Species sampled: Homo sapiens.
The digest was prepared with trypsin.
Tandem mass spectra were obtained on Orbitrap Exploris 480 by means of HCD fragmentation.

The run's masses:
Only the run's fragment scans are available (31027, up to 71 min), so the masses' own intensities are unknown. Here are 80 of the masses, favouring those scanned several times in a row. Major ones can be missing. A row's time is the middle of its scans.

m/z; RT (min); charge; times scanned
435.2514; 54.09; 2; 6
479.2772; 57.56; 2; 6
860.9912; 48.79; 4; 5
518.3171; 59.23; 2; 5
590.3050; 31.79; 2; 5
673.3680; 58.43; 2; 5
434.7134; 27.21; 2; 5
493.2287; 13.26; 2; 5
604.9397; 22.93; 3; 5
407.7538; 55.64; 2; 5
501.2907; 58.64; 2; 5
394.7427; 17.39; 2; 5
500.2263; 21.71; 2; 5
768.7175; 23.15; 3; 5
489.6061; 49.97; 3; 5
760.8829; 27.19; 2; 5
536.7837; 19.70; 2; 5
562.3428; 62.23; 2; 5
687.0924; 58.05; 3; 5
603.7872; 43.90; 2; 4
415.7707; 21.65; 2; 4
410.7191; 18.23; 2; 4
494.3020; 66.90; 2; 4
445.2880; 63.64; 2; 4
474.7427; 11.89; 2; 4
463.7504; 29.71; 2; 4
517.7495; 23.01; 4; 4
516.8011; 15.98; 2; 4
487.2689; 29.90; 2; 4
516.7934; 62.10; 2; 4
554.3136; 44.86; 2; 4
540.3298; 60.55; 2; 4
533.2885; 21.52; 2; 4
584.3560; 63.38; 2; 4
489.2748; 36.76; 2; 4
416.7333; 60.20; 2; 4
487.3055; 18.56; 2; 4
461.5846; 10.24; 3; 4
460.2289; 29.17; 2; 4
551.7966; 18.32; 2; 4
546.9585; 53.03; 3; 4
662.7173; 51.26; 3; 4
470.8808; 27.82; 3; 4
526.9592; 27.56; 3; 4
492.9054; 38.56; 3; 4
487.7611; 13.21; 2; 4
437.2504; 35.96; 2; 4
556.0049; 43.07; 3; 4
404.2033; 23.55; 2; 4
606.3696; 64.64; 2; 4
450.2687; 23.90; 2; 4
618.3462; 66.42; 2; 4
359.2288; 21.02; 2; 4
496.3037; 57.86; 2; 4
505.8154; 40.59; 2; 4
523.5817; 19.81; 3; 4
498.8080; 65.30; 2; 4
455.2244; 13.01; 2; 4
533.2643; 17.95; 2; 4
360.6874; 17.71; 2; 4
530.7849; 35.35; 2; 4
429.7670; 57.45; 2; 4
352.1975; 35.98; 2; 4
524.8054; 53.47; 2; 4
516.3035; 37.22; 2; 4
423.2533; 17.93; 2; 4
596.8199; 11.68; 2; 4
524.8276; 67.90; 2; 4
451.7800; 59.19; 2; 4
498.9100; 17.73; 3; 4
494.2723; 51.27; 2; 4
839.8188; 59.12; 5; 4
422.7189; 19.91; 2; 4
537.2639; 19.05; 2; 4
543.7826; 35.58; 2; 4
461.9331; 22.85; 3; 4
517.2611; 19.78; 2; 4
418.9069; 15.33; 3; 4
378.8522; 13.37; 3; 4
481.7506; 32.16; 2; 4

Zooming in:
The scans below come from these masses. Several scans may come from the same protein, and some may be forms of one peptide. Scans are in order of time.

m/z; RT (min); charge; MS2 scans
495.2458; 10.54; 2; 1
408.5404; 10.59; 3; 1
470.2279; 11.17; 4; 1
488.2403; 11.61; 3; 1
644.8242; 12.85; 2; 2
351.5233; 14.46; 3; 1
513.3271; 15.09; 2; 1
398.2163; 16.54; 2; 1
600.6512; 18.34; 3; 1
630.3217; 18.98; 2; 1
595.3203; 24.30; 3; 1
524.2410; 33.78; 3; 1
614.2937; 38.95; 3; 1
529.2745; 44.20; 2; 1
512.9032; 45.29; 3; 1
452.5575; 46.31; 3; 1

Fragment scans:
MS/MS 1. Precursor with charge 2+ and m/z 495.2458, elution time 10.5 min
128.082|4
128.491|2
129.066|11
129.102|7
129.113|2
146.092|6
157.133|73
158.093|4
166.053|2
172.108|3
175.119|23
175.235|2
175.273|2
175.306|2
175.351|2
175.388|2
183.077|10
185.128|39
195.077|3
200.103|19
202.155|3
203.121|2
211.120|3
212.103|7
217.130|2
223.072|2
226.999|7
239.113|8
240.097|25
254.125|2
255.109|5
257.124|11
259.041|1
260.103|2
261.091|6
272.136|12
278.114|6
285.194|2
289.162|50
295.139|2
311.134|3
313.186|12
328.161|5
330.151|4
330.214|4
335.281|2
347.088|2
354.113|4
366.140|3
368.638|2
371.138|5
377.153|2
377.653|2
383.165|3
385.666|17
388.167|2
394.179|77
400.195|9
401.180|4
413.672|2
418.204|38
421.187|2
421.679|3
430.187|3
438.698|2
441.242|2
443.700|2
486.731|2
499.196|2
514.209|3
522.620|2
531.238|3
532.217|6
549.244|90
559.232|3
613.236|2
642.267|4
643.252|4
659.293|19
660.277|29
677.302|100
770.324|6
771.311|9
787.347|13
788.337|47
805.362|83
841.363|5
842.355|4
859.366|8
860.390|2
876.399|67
What each peak is: {"immonium R": 129.11, "a2": 157.13, "y1-NH3": 158.09, "internal AQ-CO": 172.11, "y1": 175.12, "b2": 185.13, "internal AQ": 200.10, "internal QQ": 257.12, "internal ME": 261.09, "y2-NH3": 272.14, "a3": 285.19, "y2": 289.16, "b3": 313.19, "internal AQQ": 328.16, "y5-H2O^2+": 330.15, "internal QQM": 388.17, "y6-H2O^2+": 394.18, "y3-H2O": 400.20, "y3-NH3": 401.18, "y3": 418.20, "y7-NH3^2+": 430.19, "y7^2+": 438.70, "b4": 441.24, "precursor-NH3^2+": 486.73, "y4-H2O": 531.24, "y4-NH3": 532.22, "y4": 549.24, "y5-H2O": 659.29, "y5-NH3": 660.28, "y5": 677.30, "y6-H2O": 787.35, "y6-NH3": 788.34, "y6": 805.36, "y7-NH3": 859.37, "y7": 876.40}
Ranked matches:
1. LAQQMENR, almost certain
Protein: Chromatin target of PRMT1 protein (CHTOP, Q9Y3Y2)

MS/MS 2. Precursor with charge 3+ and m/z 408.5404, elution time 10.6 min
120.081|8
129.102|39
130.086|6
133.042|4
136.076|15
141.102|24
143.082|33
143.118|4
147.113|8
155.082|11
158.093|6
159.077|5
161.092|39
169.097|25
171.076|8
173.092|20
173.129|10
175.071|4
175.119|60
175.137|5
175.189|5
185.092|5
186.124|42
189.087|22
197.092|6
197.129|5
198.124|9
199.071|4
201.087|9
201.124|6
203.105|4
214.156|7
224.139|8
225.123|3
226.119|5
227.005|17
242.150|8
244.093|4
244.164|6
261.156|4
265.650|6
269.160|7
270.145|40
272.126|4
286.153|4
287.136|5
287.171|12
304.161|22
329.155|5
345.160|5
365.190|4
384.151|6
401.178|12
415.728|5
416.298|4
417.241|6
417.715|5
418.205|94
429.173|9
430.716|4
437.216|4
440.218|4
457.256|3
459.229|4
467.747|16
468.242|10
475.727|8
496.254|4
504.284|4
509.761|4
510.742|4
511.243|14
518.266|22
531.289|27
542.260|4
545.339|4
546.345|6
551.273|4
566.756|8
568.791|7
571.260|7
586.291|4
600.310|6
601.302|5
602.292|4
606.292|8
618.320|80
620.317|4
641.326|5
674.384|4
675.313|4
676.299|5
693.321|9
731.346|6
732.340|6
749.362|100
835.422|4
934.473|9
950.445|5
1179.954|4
What each peak is: {"y1-NH3": 158.09, "a2": 161.09, "b2-H2O": 171.08, "internal SL-CO": 173.13, "y1": 175.12, "b2": 189.09, "internal SL": 201.12, "internal NE": 244.09, "internal TK(cam)-H2O": 269.16, "b3-H2O": 272.13, "y2-H2O": 286.15, "y2-NH3": 287.14, "internal TK(cam)": 287.17, "y2": 304.16, "y3-NH3": 401.18, "y3": 418.21, "y7-NH3^2+": 459.23, "y7^2+": 467.75, "y8^2+": 518.27, "y4": 531.29, "y9^2+": 568.79, "y5-H2O": 600.31, "b5": 606.29, "y5": 618.32, "b6-H2O": 675.31, "b6-NH3": 676.30, "b6": 693.32, "y6-H2O": 731.35, "y6-NH3": 732.34, "y6": 749.36, "y7": 934.47}
Ranked matches:
1. STTK(cam)MSLNER, highly likely
Protein: Chromatin target of PRMT1 protein (CHTOP, Q9Y3Y2)

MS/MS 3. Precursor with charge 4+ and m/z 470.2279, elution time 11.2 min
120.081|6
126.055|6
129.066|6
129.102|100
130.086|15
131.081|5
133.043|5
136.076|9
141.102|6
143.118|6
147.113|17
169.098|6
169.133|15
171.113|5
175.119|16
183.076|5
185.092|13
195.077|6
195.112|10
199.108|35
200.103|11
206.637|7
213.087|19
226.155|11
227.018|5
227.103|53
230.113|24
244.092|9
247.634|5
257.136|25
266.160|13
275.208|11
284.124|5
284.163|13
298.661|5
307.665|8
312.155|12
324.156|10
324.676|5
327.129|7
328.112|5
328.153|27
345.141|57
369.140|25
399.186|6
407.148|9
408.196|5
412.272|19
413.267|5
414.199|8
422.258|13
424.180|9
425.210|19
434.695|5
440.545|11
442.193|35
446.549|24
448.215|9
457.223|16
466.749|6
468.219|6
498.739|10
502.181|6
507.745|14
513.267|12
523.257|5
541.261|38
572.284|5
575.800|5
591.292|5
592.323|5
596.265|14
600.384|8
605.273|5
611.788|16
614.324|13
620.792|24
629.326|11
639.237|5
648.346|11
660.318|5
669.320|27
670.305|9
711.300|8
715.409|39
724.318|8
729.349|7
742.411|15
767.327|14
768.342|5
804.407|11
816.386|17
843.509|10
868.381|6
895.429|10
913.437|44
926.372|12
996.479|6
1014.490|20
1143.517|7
What each peak is: {"y1-H2O": 129.10, "y1-NH3": 130.09, "y1": 147.11, "internal TP-CO": 171.11, "internal PS": 185.09, "internal PP": 195.11, "internal TP": 199.11, "y3^2+": 206.64, "b2-NH3": 213.09, "internal PE": 227.10, "b2": 230.11, "internal QD": 244.09, "internal HK": 266.16, "y2": 275.21, "y5-H2O^2+": 298.66, "y5^2+": 307.67, "internal DPV": 312.16, "internal PPE": 324.16, "b3-H2O": 327.13, "b3-NH3": 328.11, "internal PET": 328.15, "b3": 345.14, "y3": 412.27, "y11^3+": 414.20, "b4-H2O": 424.18, "b4": 442.19, "y12^3+": 446.55, "y8-H2O^2+": 448.22, "y8^2+": 457.22, "internal SDHK": 468.22, "y9-H2O^2+": 498.74, "internal PSDSD": 502.18, "y9^2+": 507.75, "a5": 513.27, "b5-H2O": 523.26, "b5": 541.26, "y11-H2O^2+": 611.79, "y5": 614.32, "y11^2+": 620.79, "internal PSDSDH": 639.24, "y12-H2O^2+": 660.32, "y12^2+": 669.32, "y6": 729.35, "y7": 816.39, "y8-H2O": 895.43, "y8": 913.44, "y9-H2O": 996.48, "y9": 1014.49, "y10": 1143.52}
Ranked matches:
1. TQDPVPPETPSDSDHKK, almost certain
Protein: Mediator of RNA polymerase II transcription subunit 19 (MED19, A0JLT2)

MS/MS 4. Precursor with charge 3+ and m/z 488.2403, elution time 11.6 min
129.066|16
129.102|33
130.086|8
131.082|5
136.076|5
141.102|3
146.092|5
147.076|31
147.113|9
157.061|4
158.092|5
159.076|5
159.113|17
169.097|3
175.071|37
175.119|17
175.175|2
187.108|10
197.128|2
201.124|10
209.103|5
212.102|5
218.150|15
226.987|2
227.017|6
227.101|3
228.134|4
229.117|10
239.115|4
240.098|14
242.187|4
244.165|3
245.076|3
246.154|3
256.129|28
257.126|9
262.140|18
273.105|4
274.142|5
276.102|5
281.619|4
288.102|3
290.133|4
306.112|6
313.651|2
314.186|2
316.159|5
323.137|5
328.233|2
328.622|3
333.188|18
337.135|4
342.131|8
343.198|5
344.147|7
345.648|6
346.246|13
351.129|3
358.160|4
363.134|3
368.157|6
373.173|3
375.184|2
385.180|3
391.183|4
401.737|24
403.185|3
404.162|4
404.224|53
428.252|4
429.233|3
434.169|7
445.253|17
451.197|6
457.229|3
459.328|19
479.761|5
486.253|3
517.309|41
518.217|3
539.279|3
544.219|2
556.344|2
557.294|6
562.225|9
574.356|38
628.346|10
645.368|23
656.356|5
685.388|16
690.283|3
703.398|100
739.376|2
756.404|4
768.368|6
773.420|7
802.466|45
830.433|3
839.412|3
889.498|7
What each peak is: {"a2": 131.08, "y1-NH3": 158.09, "b2": 159.08, "y1": 175.12, "y2": 246.15, "b3-H2O": 288.10, "b3": 306.11, "y6-H2O^2+": 314.19, "y3-NH3": 316.16, "y3": 333.19, "internal LASA": 343.20, "internal SM(ox)Q": 363.13, "internal QQQ": 385.18, "internal M(ox)QQ": 404.16, "y4": 404.22, "b4": 434.17, "y5": 517.31, "b5-H2O": 544.22, "b5": 562.23, "y6-NH3": 628.35, "y6": 645.37, "b6": 690.28, "y7-NH3": 756.40, "y7": 773.42}
Ranked matches:
1. ASM(ox)QQQQQLASAR, almost certain
Protein: Chromatin target of PRMT1 protein (CHTOP, Q9Y3Y2)

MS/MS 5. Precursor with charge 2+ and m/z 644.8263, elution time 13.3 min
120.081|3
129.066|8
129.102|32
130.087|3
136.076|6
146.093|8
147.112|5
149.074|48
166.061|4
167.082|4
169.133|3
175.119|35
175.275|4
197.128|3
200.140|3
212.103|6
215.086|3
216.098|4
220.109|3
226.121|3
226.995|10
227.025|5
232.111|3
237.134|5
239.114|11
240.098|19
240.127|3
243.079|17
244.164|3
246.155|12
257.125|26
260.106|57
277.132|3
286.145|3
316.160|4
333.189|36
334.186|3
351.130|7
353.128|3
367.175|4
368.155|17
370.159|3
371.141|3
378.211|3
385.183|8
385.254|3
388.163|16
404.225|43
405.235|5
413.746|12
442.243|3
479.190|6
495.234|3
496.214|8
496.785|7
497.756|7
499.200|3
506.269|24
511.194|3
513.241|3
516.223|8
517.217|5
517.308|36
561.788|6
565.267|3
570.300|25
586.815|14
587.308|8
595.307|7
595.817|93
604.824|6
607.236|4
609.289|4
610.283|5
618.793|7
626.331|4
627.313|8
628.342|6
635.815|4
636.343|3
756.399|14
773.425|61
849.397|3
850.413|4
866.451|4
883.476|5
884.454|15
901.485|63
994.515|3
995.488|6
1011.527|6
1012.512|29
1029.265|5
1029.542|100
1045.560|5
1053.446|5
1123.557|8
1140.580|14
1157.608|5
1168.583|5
Relative to scan 4, this peptide measures about 174.06 Da lighter. Shared peaks include scan 4's y1, y2, y3, y4, y5 and y7. Moved by the same mass: scan 4's b4 to 260.11 (b2 here), b5 to 388.16 (b3 here), b6 to 516.22 (b4 here).
What each peak is: {"y1": 175.12, "a2": 232.11, "b2-NH3": 243.08, "y2": 246.16, "internal QQ": 257.13, "b2": 260.11, "y3-NH3": 316.16, "y3": 333.19, "b3-NH3": 371.14, "y7-H2O^2+": 378.21, "internal QQQ": 385.18, "b3": 388.16, "y4": 404.23, "y8-H2O^2+": 442.24, "b4-NH3": 499.20, "y9-H2O^2+": 506.27, "internal QQQQ": 513.24, "b4": 516.22, "y5": 517.31, "y10-H2O^2+": 570.30, "y6-NH3": 628.34, "precursor-H2O^2+": 635.82, "y7-NH3": 756.40, "y7": 773.43, "y8-H2O": 883.48, "y8-NH3": 884.45, "y8": 901.49, "y9-H2O": 1011.53, "y9-NH3": 1012.51, "y9": 1029.54, "y10-NH3": 1140.58, "y10": 1157.61}
Ranked matches:
1. MQQQQQLASAR, almost certain
Protein: Chromatin target of PRMT1 protein (CHTOP, Q9Y3Y2)

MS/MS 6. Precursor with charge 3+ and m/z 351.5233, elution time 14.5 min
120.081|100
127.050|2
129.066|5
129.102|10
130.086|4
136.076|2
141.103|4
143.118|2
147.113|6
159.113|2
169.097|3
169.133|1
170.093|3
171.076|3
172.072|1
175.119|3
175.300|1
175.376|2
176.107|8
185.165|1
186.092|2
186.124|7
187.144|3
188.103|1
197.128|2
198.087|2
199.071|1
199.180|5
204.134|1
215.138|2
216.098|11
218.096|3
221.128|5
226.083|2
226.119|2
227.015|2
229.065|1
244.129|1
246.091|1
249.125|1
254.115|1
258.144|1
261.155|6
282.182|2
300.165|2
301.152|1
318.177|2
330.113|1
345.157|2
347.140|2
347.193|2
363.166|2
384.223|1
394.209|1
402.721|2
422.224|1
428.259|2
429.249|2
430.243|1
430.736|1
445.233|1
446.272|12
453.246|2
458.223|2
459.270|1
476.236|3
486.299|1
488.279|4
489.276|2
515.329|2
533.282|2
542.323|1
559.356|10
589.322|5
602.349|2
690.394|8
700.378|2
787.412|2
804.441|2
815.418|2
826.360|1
What each peak is: {"immonium F": 120.08, "y1-H2O": 129.10, "y1-NH3": 130.09, "y1": 147.11, "internal TN-CO": 188.10, "internal TN-H2O": 198.09, "internal TN": 216.10, "internal NM-CO": 218.10, "a2": 221.13, "y2-NH3": 244.13, "internal NM": 246.09, "b2": 249.13, "y2": 261.16, "internal K(cam)N": 300.17, "b3-H2O": 345.16, "internal TNM": 347.14, "b3": 363.17, "y6-NH3^2+": 394.21, "y6^2+": 402.72, "y3-H2O": 428.26, "y3-NH3": 429.25, "y3": 446.27, "y7^2+": 453.25, "y4-NH3": 542.32, "y4": 559.36, "y5": 690.39, "y6-NH3": 787.41, "y6": 804.44}
Ranked matches:
1. FTNMLK(cam)NK, more likely than not
Protein: Chromatin target of PRMT1 protein (CHTOP, Q9Y3Y2), if the peptide is right

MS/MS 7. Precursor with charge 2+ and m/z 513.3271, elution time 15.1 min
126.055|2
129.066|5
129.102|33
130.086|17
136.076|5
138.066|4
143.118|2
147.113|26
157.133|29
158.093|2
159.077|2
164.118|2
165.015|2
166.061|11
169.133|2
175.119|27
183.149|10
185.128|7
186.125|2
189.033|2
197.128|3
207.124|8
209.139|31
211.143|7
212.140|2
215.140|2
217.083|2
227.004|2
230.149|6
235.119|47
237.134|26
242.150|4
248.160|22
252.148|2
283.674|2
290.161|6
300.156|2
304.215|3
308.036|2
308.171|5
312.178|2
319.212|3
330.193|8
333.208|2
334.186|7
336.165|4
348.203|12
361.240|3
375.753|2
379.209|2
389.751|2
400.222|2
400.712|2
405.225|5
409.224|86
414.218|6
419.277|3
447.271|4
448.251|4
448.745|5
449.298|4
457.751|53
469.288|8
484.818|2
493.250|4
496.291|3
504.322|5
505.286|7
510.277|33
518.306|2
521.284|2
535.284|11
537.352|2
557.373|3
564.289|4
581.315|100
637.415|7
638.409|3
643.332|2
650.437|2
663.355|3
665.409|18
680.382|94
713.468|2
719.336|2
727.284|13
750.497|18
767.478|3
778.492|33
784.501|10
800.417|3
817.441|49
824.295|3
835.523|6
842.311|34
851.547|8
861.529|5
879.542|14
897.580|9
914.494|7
What each peak is: {"b2": 129.07, "y1-H2O": 129.10, "y1-NH3": 130.09, "y1": 147.11, "y2-H2O": 230.15, "b3": 242.15, "y2": 248.16, "b6^2+": 283.67, "b7^2+": 333.21, "y3": 361.24, "b8^2+": 389.75, "y8^2+": 449.30, "b5": 469.29, "y9^2+": 484.82, "precursor-H2O^2+": 504.32, "a7": 637.42, "b7": 665.41, "y6": 713.47, "a8": 750.50, "y7-NH3": 767.48, "b8": 778.49, "y7": 784.50, "a9": 851.55, "b9-H2O": 861.53, "b9": 879.54, "y8": 897.58}
Ranked matches:
1. GALARPVLTK, almost certain
Protein: Chromatin target of PRMT1 protein (CHTOP, Q9Y3Y2)

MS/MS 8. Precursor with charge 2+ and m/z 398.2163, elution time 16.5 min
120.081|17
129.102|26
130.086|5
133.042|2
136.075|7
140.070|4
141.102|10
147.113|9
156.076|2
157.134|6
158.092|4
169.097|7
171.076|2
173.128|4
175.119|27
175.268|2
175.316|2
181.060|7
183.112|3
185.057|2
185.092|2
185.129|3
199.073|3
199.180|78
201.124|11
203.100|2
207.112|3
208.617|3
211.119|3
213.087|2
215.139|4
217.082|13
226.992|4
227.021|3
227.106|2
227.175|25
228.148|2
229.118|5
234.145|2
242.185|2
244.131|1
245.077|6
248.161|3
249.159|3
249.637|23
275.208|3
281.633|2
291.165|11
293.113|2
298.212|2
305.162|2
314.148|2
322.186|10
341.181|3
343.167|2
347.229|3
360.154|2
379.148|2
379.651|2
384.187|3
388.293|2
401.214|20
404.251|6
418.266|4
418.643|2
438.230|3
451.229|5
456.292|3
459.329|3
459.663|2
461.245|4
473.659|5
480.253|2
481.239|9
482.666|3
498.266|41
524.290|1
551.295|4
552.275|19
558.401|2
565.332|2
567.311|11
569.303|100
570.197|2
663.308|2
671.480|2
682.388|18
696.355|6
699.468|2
What each peak is: {"y1-H2O": 129.10, "y1-NH3": 130.09, "immonium Y": 136.08, "y1": 147.11, "a2": 201.12, "b2": 229.12, "y2": 234.15, "y3": 291.17, "y4": 404.25, "y5": 567.31, "y6": 696.36}
Ranked matches:
1. VEYLGSK, highly likely
Protein: TIMELESS-interacting protein (TIPIN, Q9BVW5)

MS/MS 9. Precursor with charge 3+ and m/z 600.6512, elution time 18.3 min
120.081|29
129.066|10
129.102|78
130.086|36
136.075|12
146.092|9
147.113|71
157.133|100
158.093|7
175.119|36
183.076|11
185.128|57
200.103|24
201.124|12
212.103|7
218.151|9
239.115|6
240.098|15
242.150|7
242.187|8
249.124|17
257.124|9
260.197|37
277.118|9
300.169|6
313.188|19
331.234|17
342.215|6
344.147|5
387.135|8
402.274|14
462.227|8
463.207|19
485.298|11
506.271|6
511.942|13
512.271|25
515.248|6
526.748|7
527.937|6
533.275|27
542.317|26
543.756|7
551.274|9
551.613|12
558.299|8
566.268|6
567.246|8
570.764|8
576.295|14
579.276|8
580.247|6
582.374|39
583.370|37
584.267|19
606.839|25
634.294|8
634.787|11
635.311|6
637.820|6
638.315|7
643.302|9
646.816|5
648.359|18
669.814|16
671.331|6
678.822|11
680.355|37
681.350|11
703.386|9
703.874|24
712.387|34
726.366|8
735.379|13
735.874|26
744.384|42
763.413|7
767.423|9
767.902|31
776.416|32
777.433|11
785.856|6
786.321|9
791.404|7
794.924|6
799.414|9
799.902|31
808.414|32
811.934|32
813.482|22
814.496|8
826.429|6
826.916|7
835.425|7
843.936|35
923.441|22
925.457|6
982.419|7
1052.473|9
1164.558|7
Relative to scan 1, the neutral mass is about 810.45 Da heavier. Shared peaks include that scan's b2 and b3. Moved by the same mass, divided by the ion's charge: that scan's y7^2+ to 843.94 (y15^2+ here).
What each peak is: {"y1-H2O": 129.10, "y1-NH3": 130.09, "y1": 147.11, "a2": 157.13, "b2": 185.13, "y2-H2O": 242.19, "y2": 260.20, "b3": 313.19, "y3": 331.23, "y4": 402.27, "y9^2+": 485.30, "y10^2+": 542.32, "y11^2+": 606.84, "y12-CH4SO^2+": 648.36, "y12^2+": 680.36, "y13-CH4SO^2+": 712.39, "y13-H2O^2+": 735.38, "y13-NH3^2+": 735.87, "y13^2+": 744.38, "y14-CH4SO^2+": 776.42, "y14-H2O^2+": 799.41, "y14-NH3^2+": 799.90, "y14^2+": 808.41, "y15-CH4SO^2+": 811.93, "y8": 813.48, "y15-NH3^2+": 835.43, "y15^2+": 843.94}
Ranked matches:
1. LAQQM(ox)ENRPSVQAALK, almost certain
Protein: Chromatin target of PRMT1 protein (CHTOP, Q9Y3Y2)

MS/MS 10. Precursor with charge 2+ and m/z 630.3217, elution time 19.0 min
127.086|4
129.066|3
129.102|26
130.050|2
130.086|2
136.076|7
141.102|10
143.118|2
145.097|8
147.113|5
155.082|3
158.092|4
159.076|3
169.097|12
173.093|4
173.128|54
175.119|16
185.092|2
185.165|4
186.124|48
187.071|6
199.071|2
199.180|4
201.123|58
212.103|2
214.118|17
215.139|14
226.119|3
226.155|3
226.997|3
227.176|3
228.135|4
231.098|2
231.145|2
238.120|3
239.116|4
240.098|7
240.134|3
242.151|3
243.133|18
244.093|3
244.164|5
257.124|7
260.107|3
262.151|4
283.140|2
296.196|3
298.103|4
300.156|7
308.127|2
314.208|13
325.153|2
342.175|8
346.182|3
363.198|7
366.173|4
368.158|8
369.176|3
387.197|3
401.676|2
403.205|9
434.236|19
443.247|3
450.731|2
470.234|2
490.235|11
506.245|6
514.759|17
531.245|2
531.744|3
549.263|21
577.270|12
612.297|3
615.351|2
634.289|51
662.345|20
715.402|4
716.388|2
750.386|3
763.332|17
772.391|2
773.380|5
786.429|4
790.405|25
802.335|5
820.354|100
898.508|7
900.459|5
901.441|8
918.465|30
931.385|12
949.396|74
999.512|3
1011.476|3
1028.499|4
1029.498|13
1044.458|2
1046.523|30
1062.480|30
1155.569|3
What each peak is: {"y1-NH3": 158.09, "y1": 175.12, "a2": 186.12, "b2": 214.12, "y2": 262.15, "internal LDA": 300.16, "b3-NH3": 325.15, "b3": 342.18, "y3": 363.20, "y7-NH3^2+": 387.20, "y4": 434.24, "y8-H2O^2+": 450.73, "b4": 470.23, "y9-H2O^2+": 514.76, "y5": 549.26, "y6": 662.35, "y7-H2O": 772.39, "y7-NH3": 773.38, "y7": 790.41, "y8-H2O": 900.46, "y8-NH3": 901.44, "y8": 918.47, "y9-NH3": 1029.50, "y9": 1046.52}
Ranked matches:
1. NVQQQLDATSR, almost certain
Protein: TIMELESS-interacting protein (TIPIN, Q9BVW5)

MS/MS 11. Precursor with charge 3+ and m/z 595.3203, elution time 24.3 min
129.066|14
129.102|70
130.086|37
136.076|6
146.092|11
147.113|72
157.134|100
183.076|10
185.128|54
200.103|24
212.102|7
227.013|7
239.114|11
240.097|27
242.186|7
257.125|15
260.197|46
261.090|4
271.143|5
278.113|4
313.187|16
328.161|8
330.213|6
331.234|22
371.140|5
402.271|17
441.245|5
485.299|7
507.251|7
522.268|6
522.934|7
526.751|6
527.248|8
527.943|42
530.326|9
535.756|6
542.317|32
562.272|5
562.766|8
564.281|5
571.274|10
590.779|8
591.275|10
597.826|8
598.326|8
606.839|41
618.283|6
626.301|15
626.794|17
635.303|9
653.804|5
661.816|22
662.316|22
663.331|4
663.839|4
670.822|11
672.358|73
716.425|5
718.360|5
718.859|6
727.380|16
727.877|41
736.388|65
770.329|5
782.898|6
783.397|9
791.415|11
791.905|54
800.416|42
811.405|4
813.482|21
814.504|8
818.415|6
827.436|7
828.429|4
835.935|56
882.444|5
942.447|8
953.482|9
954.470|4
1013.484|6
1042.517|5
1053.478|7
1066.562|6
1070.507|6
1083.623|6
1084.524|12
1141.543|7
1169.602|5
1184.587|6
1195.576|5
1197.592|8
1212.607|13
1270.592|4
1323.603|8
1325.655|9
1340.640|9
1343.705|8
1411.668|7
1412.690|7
Compared with scan 9, the neutral mass is about 15.99 Da lighter. Shared peaks include scan 9's y1, y2, y3, y4, y8, y9^2+, y10^2+ and y11^2+. Moved by the same mass, divided by the ion's charge: scan 9's y12^2+ to 672.36, y13^2+ to 736.39, y14^2+ to 800.42, y15^2+ to 835.94.
What each peak is: {"y1-H2O": 129.10, "y1-NH3": 130.09, "y1": 147.11, "a2": 157.13, "b2": 185.13, "internal AQ": 200.10, "y2-H2O": 242.19, "internal QQ": 257.13, "y2": 260.20, "internal ME": 261.09, "b3": 313.19, "internal AQQ": 328.16, "y3": 331.23, "y4": 402.27, "b4": 441.25, "y9^2+": 485.30, "y5": 530.33, "y10^2+": 542.32, "y11-NH3^2+": 598.33, "y11^2+": 606.84, "y12-NH3^2+": 663.84, "y12^2+": 672.36, "y7": 716.43, "b13-H2O^2+": 718.36, "b13-H2O^2+ M+1": 718.86, "y13-H2O^2+": 727.38, "y13-NH3^2+": 727.88, "y13^2+": 736.39, "y14-H2O^2+": 791.42, "y14-NH3^2+": 791.91, "y14^2+": 800.42, "y8": 813.48, "y15^2+": 835.94, "y10": 1083.62, "y12": 1343.71}
Ranked matches:
1. LAQQMENRPSVQAALK, almost certain
Protein: Chromatin target of PRMT1 protein (CHTOP, Q9Y3Y2)

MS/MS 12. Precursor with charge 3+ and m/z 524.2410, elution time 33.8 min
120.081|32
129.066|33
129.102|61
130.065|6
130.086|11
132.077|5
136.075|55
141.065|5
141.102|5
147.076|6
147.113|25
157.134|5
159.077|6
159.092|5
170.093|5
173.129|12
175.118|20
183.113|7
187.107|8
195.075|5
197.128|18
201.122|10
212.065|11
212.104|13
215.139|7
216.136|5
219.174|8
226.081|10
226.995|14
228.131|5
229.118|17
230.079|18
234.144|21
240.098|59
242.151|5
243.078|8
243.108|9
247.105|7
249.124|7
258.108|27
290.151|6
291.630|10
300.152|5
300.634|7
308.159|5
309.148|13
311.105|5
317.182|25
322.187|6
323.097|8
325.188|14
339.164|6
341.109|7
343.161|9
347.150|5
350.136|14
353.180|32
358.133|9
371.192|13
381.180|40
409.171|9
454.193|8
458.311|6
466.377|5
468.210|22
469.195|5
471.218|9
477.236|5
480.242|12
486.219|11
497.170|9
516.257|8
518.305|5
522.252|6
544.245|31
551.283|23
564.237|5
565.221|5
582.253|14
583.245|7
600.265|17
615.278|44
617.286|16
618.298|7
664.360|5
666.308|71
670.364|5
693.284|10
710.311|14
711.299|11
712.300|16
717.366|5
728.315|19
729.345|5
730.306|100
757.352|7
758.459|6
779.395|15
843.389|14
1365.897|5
What each peak is: {"y1-H2O": 129.10, "y1-NH3": 130.09, "immonium Y": 136.08, "y1": 147.11, "internal LD-CO": 201.12, "y2-H2O": 216.14, "internal LD": 229.12, "internal DN": 230.08, "y2": 234.14, "b2-H2O": 240.10, "internal QL": 242.15, "internal NQ": 243.11, "b2": 258.11, "internal YM(ox)": 311.11, "y3-CH4SO": 317.18, "internal LDN": 343.16, "internal DAY": 350.14, "b3-H2O": 353.18, "internal DNQ": 358.13, "b3": 371.19, "y3": 381.18, "b4-H2O": 468.21, "b4-NH3": 469.20, "internal QLDN": 471.22, "y4-CH4SO": 480.24, "b4": 486.22, "internal DAYM(ox)": 497.17, "y4": 544.25, "y5-CH4SO": 551.28, "b5-H2O": 582.25, "b5": 600.27, "y5": 615.28, "y6-CH4SO": 666.31, "b6-H2O": 710.31, "b6-NH3": 711.30, "y6-H2O": 712.30, "b6": 728.32, "y6": 730.31, "y7-CH4SO": 779.40, "y7": 843.39}
Ranked matches:
1. EQLDNQLDAYM(ox)SK, almost certain
Protein: Chromatin target of PRMT1 protein (CHTOP, Q9Y3Y2)

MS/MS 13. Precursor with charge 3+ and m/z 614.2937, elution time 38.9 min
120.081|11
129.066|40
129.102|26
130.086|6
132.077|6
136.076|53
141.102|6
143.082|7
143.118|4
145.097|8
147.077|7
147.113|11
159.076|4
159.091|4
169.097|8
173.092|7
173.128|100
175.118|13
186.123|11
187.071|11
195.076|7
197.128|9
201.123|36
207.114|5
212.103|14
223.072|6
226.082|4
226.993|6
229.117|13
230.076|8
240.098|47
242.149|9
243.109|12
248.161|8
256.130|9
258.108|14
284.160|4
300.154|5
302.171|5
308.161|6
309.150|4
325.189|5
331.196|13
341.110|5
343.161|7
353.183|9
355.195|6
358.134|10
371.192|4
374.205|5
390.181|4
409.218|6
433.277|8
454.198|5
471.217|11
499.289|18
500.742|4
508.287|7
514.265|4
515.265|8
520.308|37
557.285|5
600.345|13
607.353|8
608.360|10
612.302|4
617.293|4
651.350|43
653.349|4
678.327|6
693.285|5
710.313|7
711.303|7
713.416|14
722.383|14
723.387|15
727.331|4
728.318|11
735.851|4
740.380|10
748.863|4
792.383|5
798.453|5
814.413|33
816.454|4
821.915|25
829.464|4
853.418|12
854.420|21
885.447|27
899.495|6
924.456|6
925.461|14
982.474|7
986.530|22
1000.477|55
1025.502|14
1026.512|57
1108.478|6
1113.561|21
Compared with scan 12, the neutral mass is about 270.16 Da heavier. Shared peaks include that scan's b2, b3, b6 and y1. Moved by the same mass: that scan's y3 to 651.35 (y5 here), y4 to 814.41 (y6 here), y5 to 885.45 (y7 here), y6 to 1000.48 (y8 here), y7 to 1113.56 (y9 here).
What each peak is: {"y1-H2O": 129.10, "y1-NH3": 130.09, "immonium Y": 136.08, "y1": 147.11, "b2-H2O": 240.10, "y2": 248.16, "b2": 258.11, "internal LDA": 300.15, "internal LDN": 343.16, "b3-H2O": 353.18, "internal DNQ": 358.13, "b3": 371.19, "internal SK(cam)T": 374.21, "y3": 433.28, "internal QLDN": 471.22, "y8^2+": 500.74, "y4": 520.31, "y9^2+": 557.29, "y10-H2O^2+": 612.30, "y5": 651.35, "b6-H2O": 710.31, "y12-NH3^2+": 727.33, "b6": 728.32, "y12^2+": 735.85, "y13^2+": 792.38, "y6": 814.41, "y7": 885.45, "y8-H2O": 982.47, "y8": 1000.48, "y9": 1113.56}
Ranked matches:
1. EQLDNQLDAYMSK(cam)TK, highly likely
Protein: Chromatin target of PRMT1 protein (CHTOP, Q9Y3Y2)

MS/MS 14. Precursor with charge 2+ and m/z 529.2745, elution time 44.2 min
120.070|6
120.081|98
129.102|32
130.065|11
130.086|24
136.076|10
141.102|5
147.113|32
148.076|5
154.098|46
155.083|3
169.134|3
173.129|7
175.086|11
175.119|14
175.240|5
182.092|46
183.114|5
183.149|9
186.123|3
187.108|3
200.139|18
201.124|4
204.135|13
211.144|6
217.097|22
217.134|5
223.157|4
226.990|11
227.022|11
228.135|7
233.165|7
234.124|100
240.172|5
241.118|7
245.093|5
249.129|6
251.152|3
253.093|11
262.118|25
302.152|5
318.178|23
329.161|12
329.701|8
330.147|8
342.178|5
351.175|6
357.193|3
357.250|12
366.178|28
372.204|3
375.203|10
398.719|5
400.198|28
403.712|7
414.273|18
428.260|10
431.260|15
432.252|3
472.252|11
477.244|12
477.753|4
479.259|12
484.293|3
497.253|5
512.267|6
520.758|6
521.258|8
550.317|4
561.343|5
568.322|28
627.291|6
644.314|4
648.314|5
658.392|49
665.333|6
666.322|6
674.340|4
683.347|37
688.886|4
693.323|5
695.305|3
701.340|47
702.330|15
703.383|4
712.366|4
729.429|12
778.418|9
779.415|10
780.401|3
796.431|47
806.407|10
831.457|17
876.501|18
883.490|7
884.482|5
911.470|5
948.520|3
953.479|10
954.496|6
What each peak is: {"immonium F": 120.08, "y1-H2O": 129.10, "y1-NH3": 130.09, "y1": 147.11, "y2-H2O": 186.12, "y2-NH3": 187.11, "y2": 204.14, "a2": 234.12, "b2-NH3": 245.09, "b2": 262.12, "y3": 318.18, "y6^2+": 342.18, "b3-H2O": 357.19, "internal LDH": 366.18, "b3": 375.20, "y7^2+": 398.72, "y4": 431.26, "y8^2+": 472.25, "internal LDHI": 479.26, "precursor-NH3^2+": 520.76, "precursor-NH3^2+ M+1": 521.26, "y5": 568.32, "b5": 627.29, "y6-H2O": 665.33, "y6-NH3": 666.32, "y6": 683.35, "y7-H2O": 778.42, "y7": 796.43}
Ranked matches:
1. NFLDHINGK, almost certain
Protein: Zinc finger matrin-type protein 2 (ZMAT2, Q96NC0)

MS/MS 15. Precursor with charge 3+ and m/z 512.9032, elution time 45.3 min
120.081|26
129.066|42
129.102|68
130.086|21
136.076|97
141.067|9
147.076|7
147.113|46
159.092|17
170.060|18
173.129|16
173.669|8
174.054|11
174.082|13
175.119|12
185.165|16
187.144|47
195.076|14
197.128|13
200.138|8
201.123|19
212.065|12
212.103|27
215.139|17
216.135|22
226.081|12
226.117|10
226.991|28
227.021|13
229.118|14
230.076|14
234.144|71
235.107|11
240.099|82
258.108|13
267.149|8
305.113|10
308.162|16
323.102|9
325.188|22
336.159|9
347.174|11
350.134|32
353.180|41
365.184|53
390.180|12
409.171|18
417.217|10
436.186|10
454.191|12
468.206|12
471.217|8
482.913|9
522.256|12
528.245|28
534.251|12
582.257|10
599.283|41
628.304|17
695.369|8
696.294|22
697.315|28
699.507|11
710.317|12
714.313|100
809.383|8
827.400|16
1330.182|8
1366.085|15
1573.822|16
What each peak is: {"y1-H2O": 129.10, "y1-NH3": 130.09, "immonium Y": 136.08, "y1": 147.11, "internal LD-CO": 201.12, "a2": 212.10, "y2-H2O": 216.14, "internal LD": 229.12, "internal DN": 230.08, "y2": 234.14, "internal AY": 235.11, "b2": 240.10, "a3": 325.19, "b3-NH3": 336.16, "y3-H2O": 347.17, "internal DAY": 350.13, "b3": 353.18, "y3": 365.18, "b4": 468.21, "internal QLDN": 471.22, "y4": 528.25, "b5": 582.26, "y5": 599.28, "y6-H2O": 696.29, "b6": 710.32, "y6": 714.31, "y7-H2O": 809.38, "y7": 827.40}
Ranked matches:
1. (pyro)-EQLDNQLDAYMSK, about even
Protein: Chromatin target of PRMT1 protein (CHTOP, Q9Y3Y2), if the peptide is right

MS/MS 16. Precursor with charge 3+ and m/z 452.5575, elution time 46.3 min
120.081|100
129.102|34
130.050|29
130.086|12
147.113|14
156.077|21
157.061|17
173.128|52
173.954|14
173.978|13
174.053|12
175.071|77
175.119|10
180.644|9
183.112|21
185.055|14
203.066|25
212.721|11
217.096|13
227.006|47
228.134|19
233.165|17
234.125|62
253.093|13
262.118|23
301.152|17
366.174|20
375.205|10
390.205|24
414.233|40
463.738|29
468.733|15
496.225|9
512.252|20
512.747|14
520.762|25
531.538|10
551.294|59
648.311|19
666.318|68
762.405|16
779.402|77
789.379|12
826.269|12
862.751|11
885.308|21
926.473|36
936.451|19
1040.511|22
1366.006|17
What each peak is: {"immonium F": 120.08, "y1-H2O": 129.10, "y1-NH3": 130.09, "y1": 147.11, "a2": 175.07, "b2-H2O": 185.06, "b2": 203.07, "internal IN": 228.13, "internal NF-CO": 234.13, "internal DH": 253.09, "internal NF": 262.12, "y3": 301.15, "internal LDH": 366.17, "internal INF": 375.21, "y7^2+": 390.21, "y4": 414.23, "y8^2+": 463.74, "y9-NH3^2+": 512.25, "y9^2+": 520.76, "y5": 551.29, "y6-H2O": 648.31, "y6": 666.32, "y7": 779.40, "y8": 926.47, "y9": 1040.51}
Ranked matches:
1. DSINFLDHIN(-nh3)GK, more likely than not
Protein: Zinc finger matrin-type protein 2 (ZMAT2, Q96NC0), if the peptide is right

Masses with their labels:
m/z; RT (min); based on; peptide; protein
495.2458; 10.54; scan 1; LAQQMENR; CHTOP
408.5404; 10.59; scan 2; STTK(cam)MSLNER; CHTOP
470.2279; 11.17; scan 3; TQDPVPPETPSDSDHKK; MED19
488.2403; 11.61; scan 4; ASM(ox)QQQQQLASAR; CHTOP
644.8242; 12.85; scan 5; MQQQQQLASAR; CHTOP
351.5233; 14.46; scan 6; FTNMLK(cam)NK (uncertain); CHTOP, if the peptide is right
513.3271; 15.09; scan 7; GALARPVLTK; CHTOP
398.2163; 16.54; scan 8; VEYLGSK; TIPIN
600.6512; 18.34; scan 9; LAQQM(ox)ENRPSVQAALK; CHTOP
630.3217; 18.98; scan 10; NVQQQLDATSR; TIPIN
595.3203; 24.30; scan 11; LAQQMENRPSVQAALK; CHTOP
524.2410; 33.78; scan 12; EQLDNQLDAYM(ox)SK; CHTOP
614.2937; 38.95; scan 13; EQLDNQLDAYMSK(cam)TK; CHTOP
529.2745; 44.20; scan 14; NFLDHINGK; ZMAT2
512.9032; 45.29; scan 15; (pyro)-EQLDNQLDAYMSK (uncertain); CHTOP, if the peptide is right
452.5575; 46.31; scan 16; DSINFLDHIN(-nh3)GK (uncertain); ZMAT2, if the peptide is right

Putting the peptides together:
- Scans 1, 2, 4, 5, 7, 9, 11, 12 and 13: 8 peptides of Chromatin target of PRMT1 protein (CHTOP, Q9Y3Y2). These scans cover residues 13-22, 39-51, 55-70 and 204-228 of its 248 residues. Scans 6 and 15 may belong here too.
- Scans 8 and 10: 2 peptides of TIMELESS-interacting protein (TIPIN, Q9BVW5). These scans cover residues 127-133 and 285-295 of its 301 residues.